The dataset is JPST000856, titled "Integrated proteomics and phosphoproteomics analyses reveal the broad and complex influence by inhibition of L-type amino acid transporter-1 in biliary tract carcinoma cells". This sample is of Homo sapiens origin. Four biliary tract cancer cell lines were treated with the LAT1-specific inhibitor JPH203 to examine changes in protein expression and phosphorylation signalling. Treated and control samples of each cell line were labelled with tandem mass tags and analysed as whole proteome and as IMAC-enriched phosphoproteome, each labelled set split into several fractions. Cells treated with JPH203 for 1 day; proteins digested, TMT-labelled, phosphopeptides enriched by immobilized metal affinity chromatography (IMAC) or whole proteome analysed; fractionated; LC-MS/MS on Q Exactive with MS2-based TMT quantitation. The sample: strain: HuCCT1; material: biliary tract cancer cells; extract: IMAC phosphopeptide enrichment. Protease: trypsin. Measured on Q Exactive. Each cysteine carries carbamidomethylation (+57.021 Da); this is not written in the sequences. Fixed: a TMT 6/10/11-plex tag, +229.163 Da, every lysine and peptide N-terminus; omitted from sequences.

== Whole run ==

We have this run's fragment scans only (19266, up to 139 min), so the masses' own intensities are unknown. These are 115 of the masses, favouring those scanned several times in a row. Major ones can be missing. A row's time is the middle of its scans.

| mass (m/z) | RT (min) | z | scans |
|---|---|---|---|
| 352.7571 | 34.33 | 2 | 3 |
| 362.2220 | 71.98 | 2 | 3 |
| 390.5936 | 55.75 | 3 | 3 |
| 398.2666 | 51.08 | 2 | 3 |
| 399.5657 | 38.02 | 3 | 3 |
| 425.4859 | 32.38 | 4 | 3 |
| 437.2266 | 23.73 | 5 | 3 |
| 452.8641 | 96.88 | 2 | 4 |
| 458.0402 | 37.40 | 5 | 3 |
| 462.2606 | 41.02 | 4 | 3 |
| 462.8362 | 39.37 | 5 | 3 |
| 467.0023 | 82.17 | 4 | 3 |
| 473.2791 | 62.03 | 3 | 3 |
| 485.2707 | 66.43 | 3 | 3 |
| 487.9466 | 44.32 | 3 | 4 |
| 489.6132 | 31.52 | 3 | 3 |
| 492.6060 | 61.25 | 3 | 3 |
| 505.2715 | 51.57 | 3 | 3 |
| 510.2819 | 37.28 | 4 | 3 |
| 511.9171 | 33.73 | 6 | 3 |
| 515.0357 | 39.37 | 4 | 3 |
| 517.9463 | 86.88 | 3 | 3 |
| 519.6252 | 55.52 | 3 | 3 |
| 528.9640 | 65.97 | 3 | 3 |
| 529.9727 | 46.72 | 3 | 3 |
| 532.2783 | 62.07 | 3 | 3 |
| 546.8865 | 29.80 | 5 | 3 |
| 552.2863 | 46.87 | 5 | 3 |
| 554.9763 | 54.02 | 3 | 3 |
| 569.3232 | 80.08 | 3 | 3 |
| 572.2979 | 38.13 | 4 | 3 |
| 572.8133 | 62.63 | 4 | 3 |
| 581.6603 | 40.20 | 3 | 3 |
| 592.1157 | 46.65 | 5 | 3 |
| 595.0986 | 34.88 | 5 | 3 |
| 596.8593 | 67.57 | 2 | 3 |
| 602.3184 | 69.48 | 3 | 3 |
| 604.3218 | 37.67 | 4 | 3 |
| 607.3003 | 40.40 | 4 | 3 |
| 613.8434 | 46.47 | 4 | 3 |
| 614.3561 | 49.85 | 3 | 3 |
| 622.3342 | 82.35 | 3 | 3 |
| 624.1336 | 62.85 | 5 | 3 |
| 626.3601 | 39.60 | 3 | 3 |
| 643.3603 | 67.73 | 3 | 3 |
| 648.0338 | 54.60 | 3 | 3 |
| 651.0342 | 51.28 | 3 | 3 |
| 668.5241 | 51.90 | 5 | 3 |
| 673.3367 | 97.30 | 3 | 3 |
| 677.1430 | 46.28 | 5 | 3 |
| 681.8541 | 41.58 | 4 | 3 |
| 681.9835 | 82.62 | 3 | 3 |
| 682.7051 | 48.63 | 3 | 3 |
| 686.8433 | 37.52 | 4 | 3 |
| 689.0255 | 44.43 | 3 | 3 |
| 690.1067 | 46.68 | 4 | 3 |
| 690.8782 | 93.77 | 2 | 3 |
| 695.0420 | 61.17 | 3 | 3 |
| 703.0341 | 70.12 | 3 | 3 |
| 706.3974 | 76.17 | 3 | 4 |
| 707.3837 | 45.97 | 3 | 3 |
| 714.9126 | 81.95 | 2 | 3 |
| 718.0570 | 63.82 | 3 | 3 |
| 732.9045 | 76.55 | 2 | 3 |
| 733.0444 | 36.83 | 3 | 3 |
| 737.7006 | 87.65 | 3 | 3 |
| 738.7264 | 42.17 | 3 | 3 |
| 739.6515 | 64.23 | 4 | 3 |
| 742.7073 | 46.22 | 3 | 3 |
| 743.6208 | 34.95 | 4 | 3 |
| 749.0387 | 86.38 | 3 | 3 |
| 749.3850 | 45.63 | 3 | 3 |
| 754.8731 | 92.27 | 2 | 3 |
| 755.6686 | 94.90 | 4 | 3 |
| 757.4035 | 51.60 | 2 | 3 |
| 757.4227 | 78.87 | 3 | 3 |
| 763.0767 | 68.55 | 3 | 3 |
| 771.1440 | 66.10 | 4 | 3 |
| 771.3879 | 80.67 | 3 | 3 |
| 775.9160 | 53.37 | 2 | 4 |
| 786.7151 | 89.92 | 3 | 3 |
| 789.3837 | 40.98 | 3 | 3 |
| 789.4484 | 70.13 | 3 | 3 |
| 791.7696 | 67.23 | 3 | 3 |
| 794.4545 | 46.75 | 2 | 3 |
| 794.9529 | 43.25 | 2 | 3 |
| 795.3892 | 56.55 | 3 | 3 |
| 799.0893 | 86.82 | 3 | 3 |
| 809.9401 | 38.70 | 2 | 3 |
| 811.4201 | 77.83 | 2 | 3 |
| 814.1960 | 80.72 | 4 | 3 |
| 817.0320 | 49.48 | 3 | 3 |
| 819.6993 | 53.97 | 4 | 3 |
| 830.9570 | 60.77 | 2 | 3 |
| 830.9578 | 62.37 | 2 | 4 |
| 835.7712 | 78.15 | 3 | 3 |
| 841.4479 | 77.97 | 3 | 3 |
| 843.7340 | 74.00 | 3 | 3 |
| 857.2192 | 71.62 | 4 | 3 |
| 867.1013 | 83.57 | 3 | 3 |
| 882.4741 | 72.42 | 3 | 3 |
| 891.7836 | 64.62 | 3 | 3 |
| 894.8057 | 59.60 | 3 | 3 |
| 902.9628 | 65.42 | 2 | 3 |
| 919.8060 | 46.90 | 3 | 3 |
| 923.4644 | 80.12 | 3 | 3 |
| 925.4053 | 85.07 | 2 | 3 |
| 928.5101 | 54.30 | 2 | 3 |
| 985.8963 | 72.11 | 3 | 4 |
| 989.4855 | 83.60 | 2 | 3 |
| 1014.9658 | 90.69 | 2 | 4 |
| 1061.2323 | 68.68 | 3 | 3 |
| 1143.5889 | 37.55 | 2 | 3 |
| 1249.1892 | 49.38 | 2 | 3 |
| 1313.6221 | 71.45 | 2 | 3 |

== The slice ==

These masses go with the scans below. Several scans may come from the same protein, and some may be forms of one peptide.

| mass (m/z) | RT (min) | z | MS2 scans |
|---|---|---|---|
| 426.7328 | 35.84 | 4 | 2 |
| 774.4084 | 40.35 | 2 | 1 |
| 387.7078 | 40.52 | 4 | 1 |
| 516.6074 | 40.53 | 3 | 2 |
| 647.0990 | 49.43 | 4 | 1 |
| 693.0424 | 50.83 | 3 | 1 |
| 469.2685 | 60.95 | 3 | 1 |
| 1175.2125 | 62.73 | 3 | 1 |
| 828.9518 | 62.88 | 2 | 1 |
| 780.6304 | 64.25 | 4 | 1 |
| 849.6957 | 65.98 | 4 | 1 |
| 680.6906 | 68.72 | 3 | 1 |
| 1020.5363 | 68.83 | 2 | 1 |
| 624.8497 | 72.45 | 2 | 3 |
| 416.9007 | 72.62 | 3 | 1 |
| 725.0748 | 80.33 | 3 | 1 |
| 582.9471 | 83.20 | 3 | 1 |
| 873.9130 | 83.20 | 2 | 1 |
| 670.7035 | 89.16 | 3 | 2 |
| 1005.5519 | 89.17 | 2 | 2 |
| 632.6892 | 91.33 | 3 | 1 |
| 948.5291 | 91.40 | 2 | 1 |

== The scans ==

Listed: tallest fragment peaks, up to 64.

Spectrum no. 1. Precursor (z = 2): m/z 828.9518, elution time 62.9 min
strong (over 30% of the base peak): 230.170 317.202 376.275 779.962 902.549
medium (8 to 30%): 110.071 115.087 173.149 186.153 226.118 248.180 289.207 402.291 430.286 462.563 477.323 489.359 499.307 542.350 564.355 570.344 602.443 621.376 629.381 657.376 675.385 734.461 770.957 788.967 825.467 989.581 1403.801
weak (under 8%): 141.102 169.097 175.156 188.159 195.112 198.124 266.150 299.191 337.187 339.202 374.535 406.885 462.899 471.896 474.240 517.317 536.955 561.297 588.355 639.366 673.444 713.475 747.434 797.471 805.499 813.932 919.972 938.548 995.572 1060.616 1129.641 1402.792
Fragment assignments:
141.102  int(PA-CO)
169.097  int(PA)
230.170  intact tag
289.207  a1
317.202  b1
339.202  int(PALG)
376.275  y1
402.291  a2
430.286  b2
477.323  y2
499.307  b3-H2O
517.317  b3
564.355  y3
570.344  b4-H2O
588.355  b4
621.376  y4
657.376  b5-H3PO4
734.461  y5
779.962  precursor-H3PO4++
805.499  y6
825.467  b7-H3PO4
902.549  y7
938.548  b8-H3PO4
995.572  b9-H3PO4
1129.641  y10-H3PO4
Sequence: SLSAS[Phospho]PALGSTK, favoured, 70% / SLS[Phospho]ASPALGSTK, outside chance, 25%
Localization is not certain.

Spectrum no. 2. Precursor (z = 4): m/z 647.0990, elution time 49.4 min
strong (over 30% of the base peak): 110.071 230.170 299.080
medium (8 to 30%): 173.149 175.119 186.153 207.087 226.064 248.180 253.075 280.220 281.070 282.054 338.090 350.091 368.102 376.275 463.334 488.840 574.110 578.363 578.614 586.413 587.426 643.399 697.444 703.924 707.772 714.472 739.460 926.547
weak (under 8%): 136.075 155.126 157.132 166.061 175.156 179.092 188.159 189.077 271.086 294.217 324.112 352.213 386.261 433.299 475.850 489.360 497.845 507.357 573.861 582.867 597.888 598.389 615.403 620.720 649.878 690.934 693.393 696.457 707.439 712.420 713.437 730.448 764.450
Fragment assignments: -
Sequence: no peptide assigned

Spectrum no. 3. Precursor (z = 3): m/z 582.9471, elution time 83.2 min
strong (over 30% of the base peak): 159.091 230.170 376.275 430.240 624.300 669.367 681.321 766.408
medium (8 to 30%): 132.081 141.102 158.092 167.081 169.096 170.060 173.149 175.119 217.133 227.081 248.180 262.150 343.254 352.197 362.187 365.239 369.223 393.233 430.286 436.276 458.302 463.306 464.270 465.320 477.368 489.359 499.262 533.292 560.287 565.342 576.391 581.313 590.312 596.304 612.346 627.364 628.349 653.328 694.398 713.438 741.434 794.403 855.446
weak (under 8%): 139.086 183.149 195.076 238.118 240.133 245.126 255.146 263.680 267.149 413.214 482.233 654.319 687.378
Fragment assignments:
141.102  int(PA-CO)
158.092  y1-NH3
159.091  imm. W
169.096  int(PA)
175.119  y1
230.170  intact tag
245.126  y2-NH3
262.150  y2
365.239  a1
393.233  b1
413.214  y4-NH3
430.240  y4
436.276  a2
464.270  b2
499.262  y5-H3PO4
596.304  a3
612.346  y6-H3PO4
624.300  b3
653.328  a4
669.367  y7-H3PO4
681.321  b4
766.408  a5
794.403  b5
855.446  y8-H3PO4
Sequence: YACGLWGLS[Phospho]PASR, secure, 99%

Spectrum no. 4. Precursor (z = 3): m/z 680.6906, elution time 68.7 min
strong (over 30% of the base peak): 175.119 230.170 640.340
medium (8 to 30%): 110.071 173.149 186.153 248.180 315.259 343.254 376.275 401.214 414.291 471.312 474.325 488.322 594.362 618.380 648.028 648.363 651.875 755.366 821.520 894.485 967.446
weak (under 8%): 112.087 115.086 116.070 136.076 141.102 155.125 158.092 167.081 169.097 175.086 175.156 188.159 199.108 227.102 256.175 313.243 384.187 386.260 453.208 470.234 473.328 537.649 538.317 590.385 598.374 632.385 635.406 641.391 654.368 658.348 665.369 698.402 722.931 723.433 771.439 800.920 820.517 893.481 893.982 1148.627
Fragment assignments:
112.087  imm. R-NH3
158.092  y1-NH3
175.119  y1
199.108  int(PE-CO)
227.102  int(PE)
230.170  intact tag
315.259  a1
343.254  b1
384.187  y3-NH3
401.214  y3
470.234  y4-H3PO4
471.312  b2
488.322  b4++
590.385  a3
594.362  b6++
618.380  b3
640.340  y6-H3PO4
648.028  precursor-H3PO4+++
651.875  b7++
755.366  y7-H3PO4
771.439  b10-H3PO4++
967.446  y9-H3PO4
Sequence: IQFKPDDGIS[Phospho]PER, secure, 99%

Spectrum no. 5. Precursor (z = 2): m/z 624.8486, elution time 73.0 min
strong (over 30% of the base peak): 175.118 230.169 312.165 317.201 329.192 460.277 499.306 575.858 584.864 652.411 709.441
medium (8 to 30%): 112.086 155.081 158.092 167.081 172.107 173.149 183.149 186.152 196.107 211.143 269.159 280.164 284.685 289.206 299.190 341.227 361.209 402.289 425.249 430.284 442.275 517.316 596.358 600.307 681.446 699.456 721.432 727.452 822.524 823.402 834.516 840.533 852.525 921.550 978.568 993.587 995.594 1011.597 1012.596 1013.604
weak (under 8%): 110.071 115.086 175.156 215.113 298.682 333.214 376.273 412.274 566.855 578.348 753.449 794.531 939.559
Fragment assignments:
112.086  imm. R-NH3
155.081  int(PG)
158.092  y1-NH3
175.118  y1
183.149  int(PI-CO)
211.143  int(PI)
215.113  y2-NH3
230.169  intact tag
289.206  a1
312.165  y3-NH3
317.201  b1
329.192  y3
402.289  a2
412.274  b2-H2O
425.249  y4-NH3
430.284  b2
442.275  y4
499.306  b3-H3PO4
575.858  precursor-H3PO4++
596.358  b4-H3PO4
652.411  y6
709.441  b5-H3PO4
721.432  y7-H3PO4
822.524  b6-H3PO4
834.516  y8-H3PO4
Sequence: SLS[Phospho]PILPGR, secure, 99%

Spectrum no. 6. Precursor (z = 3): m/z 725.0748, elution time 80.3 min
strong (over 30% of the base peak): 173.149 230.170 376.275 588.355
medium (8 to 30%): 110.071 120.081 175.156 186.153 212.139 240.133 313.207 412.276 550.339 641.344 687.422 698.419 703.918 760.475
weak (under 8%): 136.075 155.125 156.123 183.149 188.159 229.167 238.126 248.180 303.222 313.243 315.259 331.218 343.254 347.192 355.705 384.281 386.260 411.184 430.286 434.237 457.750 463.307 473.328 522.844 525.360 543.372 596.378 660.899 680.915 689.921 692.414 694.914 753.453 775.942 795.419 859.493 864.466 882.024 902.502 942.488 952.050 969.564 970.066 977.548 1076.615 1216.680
Fragment assignments:
120.081  imm. F
230.170  intact tag
303.222  a1
331.218  b1
376.275  y1
412.276  b2-H2O
430.286  b2
522.844  y5++
525.360  b3-H2O
543.372  b3
588.355  y3
596.378  y6++
660.899  y7++
687.422  y4
692.414  precursor-H3PO4+++
694.914  b8-H3PO4++
Sequence: TVIT[Phospho]EEFKVPDK, favoured, 80% / T[Phospho]VITEEFKVPDK, outside chance, 20%
Localization is not certain.

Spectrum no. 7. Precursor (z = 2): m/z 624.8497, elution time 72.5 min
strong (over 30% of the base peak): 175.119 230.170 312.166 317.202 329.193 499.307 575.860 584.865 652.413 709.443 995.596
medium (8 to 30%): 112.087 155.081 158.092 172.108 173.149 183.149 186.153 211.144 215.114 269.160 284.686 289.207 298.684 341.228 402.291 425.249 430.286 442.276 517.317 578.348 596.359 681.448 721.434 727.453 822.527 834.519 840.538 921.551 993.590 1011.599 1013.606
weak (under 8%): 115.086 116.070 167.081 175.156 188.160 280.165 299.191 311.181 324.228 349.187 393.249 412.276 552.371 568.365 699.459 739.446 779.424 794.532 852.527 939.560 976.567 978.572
Same precursor as scan 5. Recurring here: that scan's b1, b2, y1, y3, y4 and y6.
Fragment assignments:
112.087  imm. R-NH3
155.081  int(PG)
158.092  y1-NH3
175.119  y1
183.149  int(PI-CO)
211.144  int(PI)
215.114  y2-NH3
230.170  intact tag
289.207  a1
311.181  y3-H2O
312.166  y3-NH3
317.202  b1
324.228  int(PIL)
329.193  y3
402.291  a2
412.276  b2-H2O
425.249  y4-NH3
430.286  b2
442.276  y4
499.307  b3-H3PO4
575.860  precursor-H3PO4++
596.359  b4-H3PO4
652.413  y6
709.443  b5-H3PO4
721.434  y7-H3PO4
822.527  b6-H3PO4
834.519  y8-H3PO4
Sequence: SLS[Phospho]PILPGR, secure, 99%

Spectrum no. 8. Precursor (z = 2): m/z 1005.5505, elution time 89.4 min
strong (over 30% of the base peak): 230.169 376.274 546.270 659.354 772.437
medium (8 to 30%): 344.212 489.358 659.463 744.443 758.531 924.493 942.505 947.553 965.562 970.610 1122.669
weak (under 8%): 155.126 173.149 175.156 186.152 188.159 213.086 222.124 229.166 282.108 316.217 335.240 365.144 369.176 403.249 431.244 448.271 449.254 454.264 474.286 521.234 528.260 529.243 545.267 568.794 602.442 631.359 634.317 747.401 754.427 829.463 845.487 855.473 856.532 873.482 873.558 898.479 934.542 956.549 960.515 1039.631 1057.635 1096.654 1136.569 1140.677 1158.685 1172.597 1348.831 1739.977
Fragment assignments:
213.086  int(PD)
230.169  intact tag
316.217  a1
344.212  b1
369.176  int(PDVG)
376.274  y1
403.249  a2
431.244  b2
489.358  y2
528.260  b3-H2O
529.243  b3-NH3
546.270  b3
602.442  y3
631.359  a4
659.354  b4
659.463  y4
744.443  a5
754.427  b5-H2O
758.531  y5
772.437  b5
845.487  a6
855.473  b6-H2O
856.532  y6-NH3
873.482  b6
873.558  y6
942.505  b7-H3PO4
956.549  precursor-H3PO4++
970.610  y7
1039.631  y8-H3PO4
1140.677  y9-H3PO4
Sequence: NSDLLTS[Phospho]PDVGLLK, probable, 95%

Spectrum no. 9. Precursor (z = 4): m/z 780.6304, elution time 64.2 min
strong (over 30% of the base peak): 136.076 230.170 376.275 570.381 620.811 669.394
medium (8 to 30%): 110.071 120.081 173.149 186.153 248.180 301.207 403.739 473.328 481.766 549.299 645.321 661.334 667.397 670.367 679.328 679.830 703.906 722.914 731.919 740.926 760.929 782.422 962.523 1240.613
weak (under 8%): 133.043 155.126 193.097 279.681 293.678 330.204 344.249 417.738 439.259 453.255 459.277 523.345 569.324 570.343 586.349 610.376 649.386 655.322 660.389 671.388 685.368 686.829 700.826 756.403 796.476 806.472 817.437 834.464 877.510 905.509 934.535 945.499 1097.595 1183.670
Fragment assignments:
120.081  imm. F
133.043  imm. C(cam)
136.076  imm. Y
230.170  intact tag
293.678  b3++
376.275  y1
417.738  b5++
453.255  b6++
481.766  b7++
523.345  y2
569.324  b3-NH3
570.343  y6++
586.349  b3
610.376  y3
620.811  b9++
649.386  y4-H2O
660.389  y8-H2O++
667.397  y4
669.394  y8++
670.367  b4-NH3
671.388  int(PTKN[Deamidated])
700.826  b10++
703.906  y9-H3PO4++
760.929  y10-H3PO4++
782.422  y5
806.472  a5
817.437  b5-NH3
834.464  b5
877.510  a6
905.509  b6
934.535  a7
945.499  b7-NH3
962.523  b7
1240.613  b9
Sequence: RAETFAGYDCTNS[Phospho]PTKN[Deamidated]GSFK, probable, 90%

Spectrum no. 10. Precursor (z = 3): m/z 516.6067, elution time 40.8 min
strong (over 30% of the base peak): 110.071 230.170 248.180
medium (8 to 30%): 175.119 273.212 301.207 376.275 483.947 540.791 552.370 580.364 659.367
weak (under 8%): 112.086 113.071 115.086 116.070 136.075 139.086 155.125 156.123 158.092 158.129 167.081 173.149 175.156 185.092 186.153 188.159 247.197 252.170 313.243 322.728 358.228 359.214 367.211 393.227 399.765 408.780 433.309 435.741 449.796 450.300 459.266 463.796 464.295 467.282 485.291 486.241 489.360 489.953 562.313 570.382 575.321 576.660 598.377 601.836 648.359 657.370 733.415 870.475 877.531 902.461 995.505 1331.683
Fragment assignments:
110.071  imm. H
230.170  intact tag
273.212  a1
301.207  b1
359.214  b5-H3PO4++
367.211  y4++
376.275  y1
435.741  y5++
483.947  precursor-H3PO4+++
575.321  y8-H3PO4++
580.364  b4-H3PO4
733.415  y4
870.475  y5
Sequence: APT[Phospho]VHEMPK, probable, 95%

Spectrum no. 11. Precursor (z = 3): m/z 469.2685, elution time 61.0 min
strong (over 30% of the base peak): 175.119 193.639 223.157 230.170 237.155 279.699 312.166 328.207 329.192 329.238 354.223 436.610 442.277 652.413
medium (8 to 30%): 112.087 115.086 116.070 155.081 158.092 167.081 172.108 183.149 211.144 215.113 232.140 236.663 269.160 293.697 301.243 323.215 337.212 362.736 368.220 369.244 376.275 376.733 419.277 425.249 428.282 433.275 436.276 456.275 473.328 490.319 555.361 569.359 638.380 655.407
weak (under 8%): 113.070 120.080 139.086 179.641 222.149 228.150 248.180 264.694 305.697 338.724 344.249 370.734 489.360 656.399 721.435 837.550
Fragment assignments:
112.087  imm. R-NH3
155.081  int(PG)
158.092  y1-NH3
175.119  y1
183.149  int(PI-CO)
193.639  b1++
211.144  int(PI)
215.113  y2-NH3
228.150  b2-H2O++
230.170  intact tag
232.140  y2
237.155  b2++
293.697  b3++
312.166  y3-NH3
328.207  b4-H3PO4++
329.192  y3
376.733  b5-H3PO4++
425.249  y4-NH3
433.275  b6-H3PO4++
436.276  precursor-H3PO4+++
436.610  precursor-H3PO4+++ M+1
442.277  y4
456.275  b2-NH3
555.361  y5
569.359  b3-NH3
652.413  y6
655.407  b4-H3PO4
721.435  y7-H3PO4
Sequence: RSLS[Phospho]PILPGR picked at isotope +1, secure, 99%

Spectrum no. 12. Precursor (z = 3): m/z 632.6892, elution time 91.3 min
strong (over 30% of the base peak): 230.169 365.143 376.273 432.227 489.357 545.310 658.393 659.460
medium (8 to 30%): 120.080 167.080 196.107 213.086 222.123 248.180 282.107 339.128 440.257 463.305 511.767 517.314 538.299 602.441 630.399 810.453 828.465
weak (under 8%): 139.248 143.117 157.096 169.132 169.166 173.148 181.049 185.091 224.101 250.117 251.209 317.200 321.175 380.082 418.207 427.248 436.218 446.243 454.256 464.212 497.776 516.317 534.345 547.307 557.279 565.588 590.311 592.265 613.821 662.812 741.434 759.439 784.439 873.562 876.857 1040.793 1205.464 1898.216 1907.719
Against scan 8, this peptide measures about 114.04 Da lighter. Recurring here: that scan's y1, y2, y3, y4 and y6. Shifted by that mass: scan 8's b2 to 317.200 (b1 here), b3 to 432.227 (b2 here), b4 to 545.310 (b3 here), b5 to 658.393 (b4 here), b6 to 759.439 (b5 here).
Fragment assignments:
157.096  int(VG)
185.091  int(PD-CO)
213.086  int(PD)
230.169  intact tag
317.200  b1
376.273  y1
380.082  int(S[Phospho]PD)
432.227  b2
489.357  y2
517.314  a3
545.310  b3
602.441  y3
630.399  a4
658.393  b4
659.460  y4
741.434  b5-H2O
759.439  b5
828.465  b6-H3PO4
873.562  y6
Sequence: SDLLTS[Phospho]PDVGLLK, probable, 90% / SDLLT[Phospho]SPDVGLLK, outside chance, 5%
Localization is not certain.

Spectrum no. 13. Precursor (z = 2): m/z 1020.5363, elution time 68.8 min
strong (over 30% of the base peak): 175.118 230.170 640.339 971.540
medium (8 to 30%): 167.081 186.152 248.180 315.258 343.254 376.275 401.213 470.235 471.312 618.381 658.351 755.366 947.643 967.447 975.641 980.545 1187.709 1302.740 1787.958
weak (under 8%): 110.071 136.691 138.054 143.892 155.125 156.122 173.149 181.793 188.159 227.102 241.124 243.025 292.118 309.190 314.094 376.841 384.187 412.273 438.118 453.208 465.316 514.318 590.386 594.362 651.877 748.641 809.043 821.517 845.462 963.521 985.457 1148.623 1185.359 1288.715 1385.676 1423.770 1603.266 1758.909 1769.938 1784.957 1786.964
Same neutral mass as scan 4, at another charge and at about the same time. Recurring here: that scan's b1, b2, b3, b6++, b7++, y1 and y3.
Fragment assignments:
175.118  y1
227.102  int(PE)
230.170  intact tag
315.258  a1
343.254  b1
384.187  y3-NH3
401.213  y3
470.235  y4-H3PO4
471.312  b2
590.386  a3
594.362  b6++
618.381  b3
640.339  y6-H3PO4
651.877  b7++
755.366  y7-H3PO4
947.643  a4
967.447  y9-H3PO4
971.540  precursor-H3PO4++
975.641  b4
1187.709  b6
1302.740  b7
Sequence: IQFKPDDGIS[Phospho]PER, secure, 99%

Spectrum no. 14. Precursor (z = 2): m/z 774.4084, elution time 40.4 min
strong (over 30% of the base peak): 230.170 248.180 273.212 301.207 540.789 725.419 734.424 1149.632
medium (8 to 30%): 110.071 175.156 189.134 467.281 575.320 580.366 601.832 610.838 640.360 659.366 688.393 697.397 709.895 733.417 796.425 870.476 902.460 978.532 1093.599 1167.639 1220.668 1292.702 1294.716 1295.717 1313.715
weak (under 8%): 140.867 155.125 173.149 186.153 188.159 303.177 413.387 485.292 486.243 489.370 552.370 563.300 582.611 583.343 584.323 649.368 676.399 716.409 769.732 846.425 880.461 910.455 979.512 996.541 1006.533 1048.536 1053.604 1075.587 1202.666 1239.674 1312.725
Same neutral mass as scan 10, at another charge and at about the same time. Shared peaks include scan 10's b1, y4 and y5.
Fragment assignments:
110.071  imm. H
230.170  intact tag
273.212  a1
301.207  b1
575.320  y8-H3PO4++
580.366  b4-H3PO4
725.419  precursor-H3PO4++
733.417  y4
870.476  y5
1149.632  y8-H3PO4
Sequence: APT[Phospho]VHEMPK, probable, 90%

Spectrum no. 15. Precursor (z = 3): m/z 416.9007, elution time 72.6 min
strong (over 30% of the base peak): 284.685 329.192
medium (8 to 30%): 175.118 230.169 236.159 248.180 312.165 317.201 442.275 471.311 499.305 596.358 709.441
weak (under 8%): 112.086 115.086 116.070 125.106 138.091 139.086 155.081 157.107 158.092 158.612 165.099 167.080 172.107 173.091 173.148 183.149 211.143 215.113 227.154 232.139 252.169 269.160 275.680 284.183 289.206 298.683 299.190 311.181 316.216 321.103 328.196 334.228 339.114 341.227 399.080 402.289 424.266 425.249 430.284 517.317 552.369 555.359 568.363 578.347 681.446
Same neutral mass as scan 5, at another charge and at about the same time. Shared peaks include scan 5's b1, b2, y1, y3 and y4.
Fragment assignments:
112.086  imm. R-NH3
155.081  int(PG)
157.107  y1-H2O
158.092  y1-NH3
165.099  y3++
175.118  y1
183.149  int(PI-CO)
211.143  int(PI)
215.113  y2-NH3
230.169  intact tag
232.139  y2
289.206  a1
311.181  y3-H2O
312.165  y3-NH3
317.201  b1
329.192  y3
402.289  a2
424.266  y4-H2O
425.249  y4-NH3
430.284  b2
442.275  y4
499.305  b3-H3PO4
555.359  y5
596.358  b4-H3PO4
709.441  b5-H3PO4
Sequence: SLS[Phospho]PILPGR, secure, 99%

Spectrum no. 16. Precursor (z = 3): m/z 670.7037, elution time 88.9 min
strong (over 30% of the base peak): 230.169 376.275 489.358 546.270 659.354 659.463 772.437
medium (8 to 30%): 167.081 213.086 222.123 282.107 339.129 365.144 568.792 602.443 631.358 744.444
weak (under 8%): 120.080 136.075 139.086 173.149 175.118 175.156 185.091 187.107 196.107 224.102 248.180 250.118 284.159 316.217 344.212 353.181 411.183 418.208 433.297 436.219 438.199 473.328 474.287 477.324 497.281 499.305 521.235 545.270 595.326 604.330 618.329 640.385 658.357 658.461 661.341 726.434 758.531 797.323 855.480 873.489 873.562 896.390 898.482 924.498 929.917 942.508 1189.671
Same neutral mass as scan 8, in a different charge state. Recurring here: that scan's b5, b6, y1, y2, y3, y4, y5 and y6.
Fragment assignments:
185.091  int(PD-CO)
213.086  int(PD)
230.169  intact tag
316.217  a1
344.212  b1
376.275  y1
489.358  y2
546.270  b3
602.443  y3
631.358  a4
659.354  b4
659.463  y4
744.444  a5
758.531  y5
772.437  b5
855.480  b6-H2O
873.489  b6
873.562  y6
942.508  b7-H3PO4
Sequence: NSDLLTS[Phospho]PDVGLLK, secure, 98%

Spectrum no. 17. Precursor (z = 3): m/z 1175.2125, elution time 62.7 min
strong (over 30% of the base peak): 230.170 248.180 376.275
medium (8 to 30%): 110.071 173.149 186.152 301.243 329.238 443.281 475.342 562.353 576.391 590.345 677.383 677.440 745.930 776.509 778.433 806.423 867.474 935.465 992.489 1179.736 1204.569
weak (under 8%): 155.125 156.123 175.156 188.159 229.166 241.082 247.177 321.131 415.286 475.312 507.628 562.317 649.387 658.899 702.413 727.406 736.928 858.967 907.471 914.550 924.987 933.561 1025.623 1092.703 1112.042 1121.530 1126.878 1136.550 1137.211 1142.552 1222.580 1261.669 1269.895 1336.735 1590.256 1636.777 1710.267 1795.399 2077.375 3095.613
Fragment assignments:
110.071  imm. H
230.170  intact tag
301.243  a1
329.238  b1
415.286  a2
443.281  b2
562.353  a3
590.345  b3
649.387  a4
677.383  b4
778.433  a5
806.423  b5
907.471  a6
935.465  b6
992.489  b7
1121.530  b8
1204.569  b9-H2O
1222.580  b9
Sequence: VNFSEEGETEEDDQDSSHSS[Phospho]VTTVKAR picked at isotope +2, outside chance, 20% / VNFSEEGETEEDDQDSSHS[Phospho]SVTTVKAR picked at isotope +2, outside chance, 20% / VNFSEEGETEEDDQDS[Phospho]SHSSVTTVKAR picked at isotope +2, outside chance, 15% / VNFSEEGETEEDDQDSSHSSVT[Phospho]TVKAR picked at isotope +2, outside chance, 10%
Localization is not certain.

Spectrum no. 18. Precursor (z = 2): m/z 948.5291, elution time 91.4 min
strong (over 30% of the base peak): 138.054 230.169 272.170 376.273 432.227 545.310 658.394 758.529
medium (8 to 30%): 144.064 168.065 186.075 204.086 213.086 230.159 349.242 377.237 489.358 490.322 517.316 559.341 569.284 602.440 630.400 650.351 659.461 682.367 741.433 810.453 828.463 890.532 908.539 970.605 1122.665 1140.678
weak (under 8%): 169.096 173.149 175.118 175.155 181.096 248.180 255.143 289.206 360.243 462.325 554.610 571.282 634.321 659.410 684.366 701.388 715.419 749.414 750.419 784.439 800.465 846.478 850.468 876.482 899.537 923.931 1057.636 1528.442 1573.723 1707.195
The same neutral mass as scan 12, at another charge and at about the same time. A modification may sit on another residue here, which would move the fragments between the two sites. Shared peaks include that scan's b2, b3, b4, y1, y2, y3 and y4.
Fragment assignments:
230.169  intact tag
289.206  a1
376.273  y1
432.227  b2
489.358  y2
517.316  a3
545.310  b3
602.440  y3
630.400  a4
658.394  b4
659.461  y4
741.433  b5-H3PO4
758.529  y5
828.463  b6-H3PO4
899.537  precursor-H3PO4++
970.605  y7
1057.636  y8
1140.678  y9-H3PO4
Sequence: SDLLT[Phospho]SPDVGLLK, probable, 95%

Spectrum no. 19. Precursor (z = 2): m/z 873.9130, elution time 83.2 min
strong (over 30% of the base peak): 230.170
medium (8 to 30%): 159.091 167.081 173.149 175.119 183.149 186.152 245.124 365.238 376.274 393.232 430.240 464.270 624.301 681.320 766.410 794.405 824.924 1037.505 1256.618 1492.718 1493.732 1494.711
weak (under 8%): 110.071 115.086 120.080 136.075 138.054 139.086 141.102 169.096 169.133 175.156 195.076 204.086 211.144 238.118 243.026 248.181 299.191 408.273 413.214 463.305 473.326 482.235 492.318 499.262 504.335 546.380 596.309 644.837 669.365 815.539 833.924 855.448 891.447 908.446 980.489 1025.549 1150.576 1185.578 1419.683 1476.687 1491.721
The same neutral mass as scan 3, at another charge and at about the same time. Recurring here: scan 3's b1, b2, b3, b4, b5, y1 and y4.
Fragment assignments:
136.075  imm. Y
141.102  int(PA-CO)
159.091  imm. W
169.096  int(PA)
175.119  y1
230.170  intact tag
245.124  y2-NH3
365.238  a1
393.232  b1
413.214  y4-NH3
430.240  y4
464.270  b2
499.262  y5-H3PO4
596.309  a3
624.301  b3
669.365  y7-H3PO4
681.320  b4
766.410  a5
794.405  b5
824.924  precursor-H3PO4++
855.448  y8-H3PO4
980.489  b6
1025.549  y10-H3PO4
1037.505  b7
1185.578  y11-H3PO4
1256.618  y12-H3PO4
Sequence: YACGLWGLS[Phospho]PASR, secure, 99%

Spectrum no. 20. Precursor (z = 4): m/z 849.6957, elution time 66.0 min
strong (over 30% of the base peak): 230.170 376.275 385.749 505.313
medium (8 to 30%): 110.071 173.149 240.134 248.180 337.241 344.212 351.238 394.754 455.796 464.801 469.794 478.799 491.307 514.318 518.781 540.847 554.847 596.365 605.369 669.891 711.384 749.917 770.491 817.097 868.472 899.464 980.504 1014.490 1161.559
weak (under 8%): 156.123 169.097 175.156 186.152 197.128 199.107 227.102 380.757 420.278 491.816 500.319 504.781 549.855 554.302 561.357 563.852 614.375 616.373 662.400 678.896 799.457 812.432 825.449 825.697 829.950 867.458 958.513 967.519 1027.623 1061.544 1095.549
Fragment assignments:
169.097  int(PA)
199.107  int(EP-CO)
227.102  int(EP)
230.170  intact tag
240.134  int(PAA)
344.212  b1
351.238  b2++
376.275  y1
385.749  b3-H3PO4++
469.794  b5-H3PO4++
505.313  b6-H3PO4++
518.781  b5++
554.302  b6++
554.847  b7-H3PO4++
605.369  b8-H3PO4++
669.891  b9-H3PO4++
711.384  y4
770.491  b3-H3PO4
812.432  y5
867.458  y11++
868.472  b3
899.464  y6
980.504  y13++
1014.490  y7
1095.549  y15++
1161.559  y8
Sequence: NKS[Phospho]PAAVTEPETNKFDSTGYDK, secure, 99%

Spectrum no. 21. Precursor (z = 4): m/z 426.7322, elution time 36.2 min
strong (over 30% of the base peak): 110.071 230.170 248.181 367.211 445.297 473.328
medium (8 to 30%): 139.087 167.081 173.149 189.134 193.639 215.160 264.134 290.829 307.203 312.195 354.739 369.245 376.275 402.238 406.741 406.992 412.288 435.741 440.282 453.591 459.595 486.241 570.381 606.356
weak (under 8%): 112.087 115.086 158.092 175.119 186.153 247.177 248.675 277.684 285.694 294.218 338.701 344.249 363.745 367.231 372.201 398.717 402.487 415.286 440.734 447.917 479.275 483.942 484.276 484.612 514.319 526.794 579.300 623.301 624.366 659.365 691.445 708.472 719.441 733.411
Compared with scan 10, this peptide measures about 156.10 Da heavier. Shared peaks include that scan's y1, y4, y4++ and y5++.
Fragment assignments:
110.071  imm. H
112.087  imm. R-NH3
193.639  b1++
230.170  intact tag
277.684  b3++
290.829  y5+++
367.211  y4++
376.275  y1
402.238  precursor-H3PO4++++
402.487  precursor-H3PO4++++ M+1
435.741  y5++
440.282  b2-NH3
473.328  y2
526.794  y7-H3PO4++
733.411  y4
Sequence: RAPT[Phospho]VHEMPK, secure, 98%

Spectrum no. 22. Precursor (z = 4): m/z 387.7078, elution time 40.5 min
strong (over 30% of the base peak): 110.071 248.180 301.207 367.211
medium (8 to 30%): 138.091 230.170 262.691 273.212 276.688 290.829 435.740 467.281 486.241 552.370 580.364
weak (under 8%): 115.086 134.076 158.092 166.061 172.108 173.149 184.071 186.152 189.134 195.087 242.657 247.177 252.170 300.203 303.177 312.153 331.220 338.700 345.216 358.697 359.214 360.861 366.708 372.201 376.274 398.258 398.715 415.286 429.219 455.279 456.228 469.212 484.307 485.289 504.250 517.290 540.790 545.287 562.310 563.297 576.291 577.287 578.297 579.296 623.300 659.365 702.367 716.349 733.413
Same neutral mass as scan 10, in a different charge state and at about the same time. The peaks in common include scan 10's b1, y1, y4, y4++ and y5++.
Fragment assignments:
110.071  imm. H
230.170  intact tag
273.212  a1
290.829  y5+++
301.207  b1
358.697  y4-NH3++
359.214  b5-H3PO4++
367.211  y4++
376.274  y1
398.258  b2
435.740  y5++
580.364  b4-H3PO4
733.413  y4
Sequence: APT[Phospho]VHEMPK, favoured, 80%

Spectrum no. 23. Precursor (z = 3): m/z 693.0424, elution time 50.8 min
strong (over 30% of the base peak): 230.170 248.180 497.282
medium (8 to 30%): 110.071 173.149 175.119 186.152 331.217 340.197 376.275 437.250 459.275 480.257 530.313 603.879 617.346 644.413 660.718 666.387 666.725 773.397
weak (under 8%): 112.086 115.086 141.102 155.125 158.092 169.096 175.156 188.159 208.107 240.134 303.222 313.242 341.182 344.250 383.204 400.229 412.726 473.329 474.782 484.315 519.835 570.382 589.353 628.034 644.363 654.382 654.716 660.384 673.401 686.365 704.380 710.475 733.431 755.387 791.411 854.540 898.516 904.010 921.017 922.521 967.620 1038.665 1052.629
Fragment assignments:
112.086  imm. R-NH3
158.092  y1-NH3
175.119  y1
230.170  intact tag
240.134  int(PAA)
303.222  a1
331.217  b1
383.204  y4-NH3
400.229  y4
459.275  b2
480.257  y5-NH3
484.315  y7++
497.282  y5
519.835  y8++
530.313  b3
589.353  a4
603.879  y10++
617.346  b4
660.384  precursor-H3PO4+++
660.718  precursor-H3PO4+++ M+1
686.365  b5-H2O
704.380  b5
710.475  int(PAALK)
773.397  b6-H3PO4
854.540  y6
967.620  y7
1038.665  y8
Sequence: TQASSS[Phospho]PAALKPPAGR, probable, 95%

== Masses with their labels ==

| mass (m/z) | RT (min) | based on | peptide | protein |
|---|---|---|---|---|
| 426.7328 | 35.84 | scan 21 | RAPT[Phospho]VHEMPK | PIERCE1 |
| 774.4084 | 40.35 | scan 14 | APT[Phospho]VHEMPK | PIERCE1 |
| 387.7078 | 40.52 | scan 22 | APT[Phospho]VHEMPK (uncertain) | PIERCE1, if the peptide is right |
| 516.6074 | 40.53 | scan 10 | APT[Phospho]VHEMPK | PIERCE1 |
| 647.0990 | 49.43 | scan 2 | unknown | - |
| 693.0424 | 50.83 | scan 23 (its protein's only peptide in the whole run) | TQASSS[Phospho]PAALKPPAGR | BLTP3A (rests on one peptide) |
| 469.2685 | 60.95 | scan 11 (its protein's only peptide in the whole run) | RSLS[Phospho]PILPGR picked at isotope +1 | ARHGEF18 (rests on one peptide) |
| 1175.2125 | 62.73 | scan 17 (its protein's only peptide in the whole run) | VNFSEEGETEEDDQDSSHSS[Phospho]VTTVKAR picked at isotope +2 (only a guess) | TOR1AIP1, if the peptide is right (rests on one peptide) |
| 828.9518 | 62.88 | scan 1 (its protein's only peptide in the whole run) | SLSAS[Phospho]PALGSTK (site uncertain) | NADK (rests on one peptide) |
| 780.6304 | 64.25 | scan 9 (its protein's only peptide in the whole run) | RAETFAGYDCTNS[Phospho]PTKN[Deamidated]GSFK | ARHGEF18 (rests on one peptide) |
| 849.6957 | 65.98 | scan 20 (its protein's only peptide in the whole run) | NKS[Phospho]PAAVTEPETNKFDSTGYDK | KATNA1 (rests on one peptide) |
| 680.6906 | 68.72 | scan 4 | IQFKPDDGIS[Phospho]PER | FUBP3 |
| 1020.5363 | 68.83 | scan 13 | IQFKPDDGIS[Phospho]PER | FUBP3 |
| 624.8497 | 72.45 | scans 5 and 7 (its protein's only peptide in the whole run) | SLS[Phospho]PILPGR | ARHGEF18 (rests on one peptide) |
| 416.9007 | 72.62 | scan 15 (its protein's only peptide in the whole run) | SLS[Phospho]PILPGR | ARHGEF18 (rests on one peptide) |
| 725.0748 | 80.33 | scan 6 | TVIT[Phospho]EEFKVPDK (site uncertain) | FUBP3 |
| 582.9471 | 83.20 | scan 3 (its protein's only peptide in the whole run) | YACGLWGLS[Phospho]PASR | SF1 (rests on one peptide) |
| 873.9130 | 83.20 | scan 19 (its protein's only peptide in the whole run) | YACGLWGLS[Phospho]PASR | SF1 (rests on one peptide) |
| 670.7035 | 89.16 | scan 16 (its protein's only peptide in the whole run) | NSDLLTS[Phospho]PDVGLLK | JUN (rests on one peptide) |
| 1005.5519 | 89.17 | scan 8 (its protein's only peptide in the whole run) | NSDLLTS[Phospho]PDVGLLK | JUN (rests on one peptide) |
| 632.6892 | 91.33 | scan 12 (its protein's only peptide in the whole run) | SDLLTS[Phospho]PDVGLLK (site uncertain) | JUN (rests on one peptide) |
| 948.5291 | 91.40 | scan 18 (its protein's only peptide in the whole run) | SDLLT[Phospho]SPDVGLLK | JUN (rests on one peptide) |

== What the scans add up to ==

- Scans 4, 6 and 13: 2 peptides of Far upstream element-binding protein 3 (FUBP3, Q96I24). These scans cover residues 76-87 and 287-299 of its 572 residues.
- Scans 5, 7, 9, 11 and 15: 3 peptides of Rho guanine nucleotide exchange factor 18 (ARHGEF18, Q6ZSZ5). These scans cover residues 909-929 and 1288-1297 of its 1361 residues.
- Scans 8, 12, 16 and 18: 2 peptides of Transcription factor Jun (JUN, P05412). These scans cover residues 57-70 of its 331 residues.
- Scans 10, 14 and 21: 2 peptides of Piercer of microtubule wall 1 protein (PIERCE1, Q5BN46). These scans cover residues 66-75 of its 136 residues. Scan 22 may belong here too.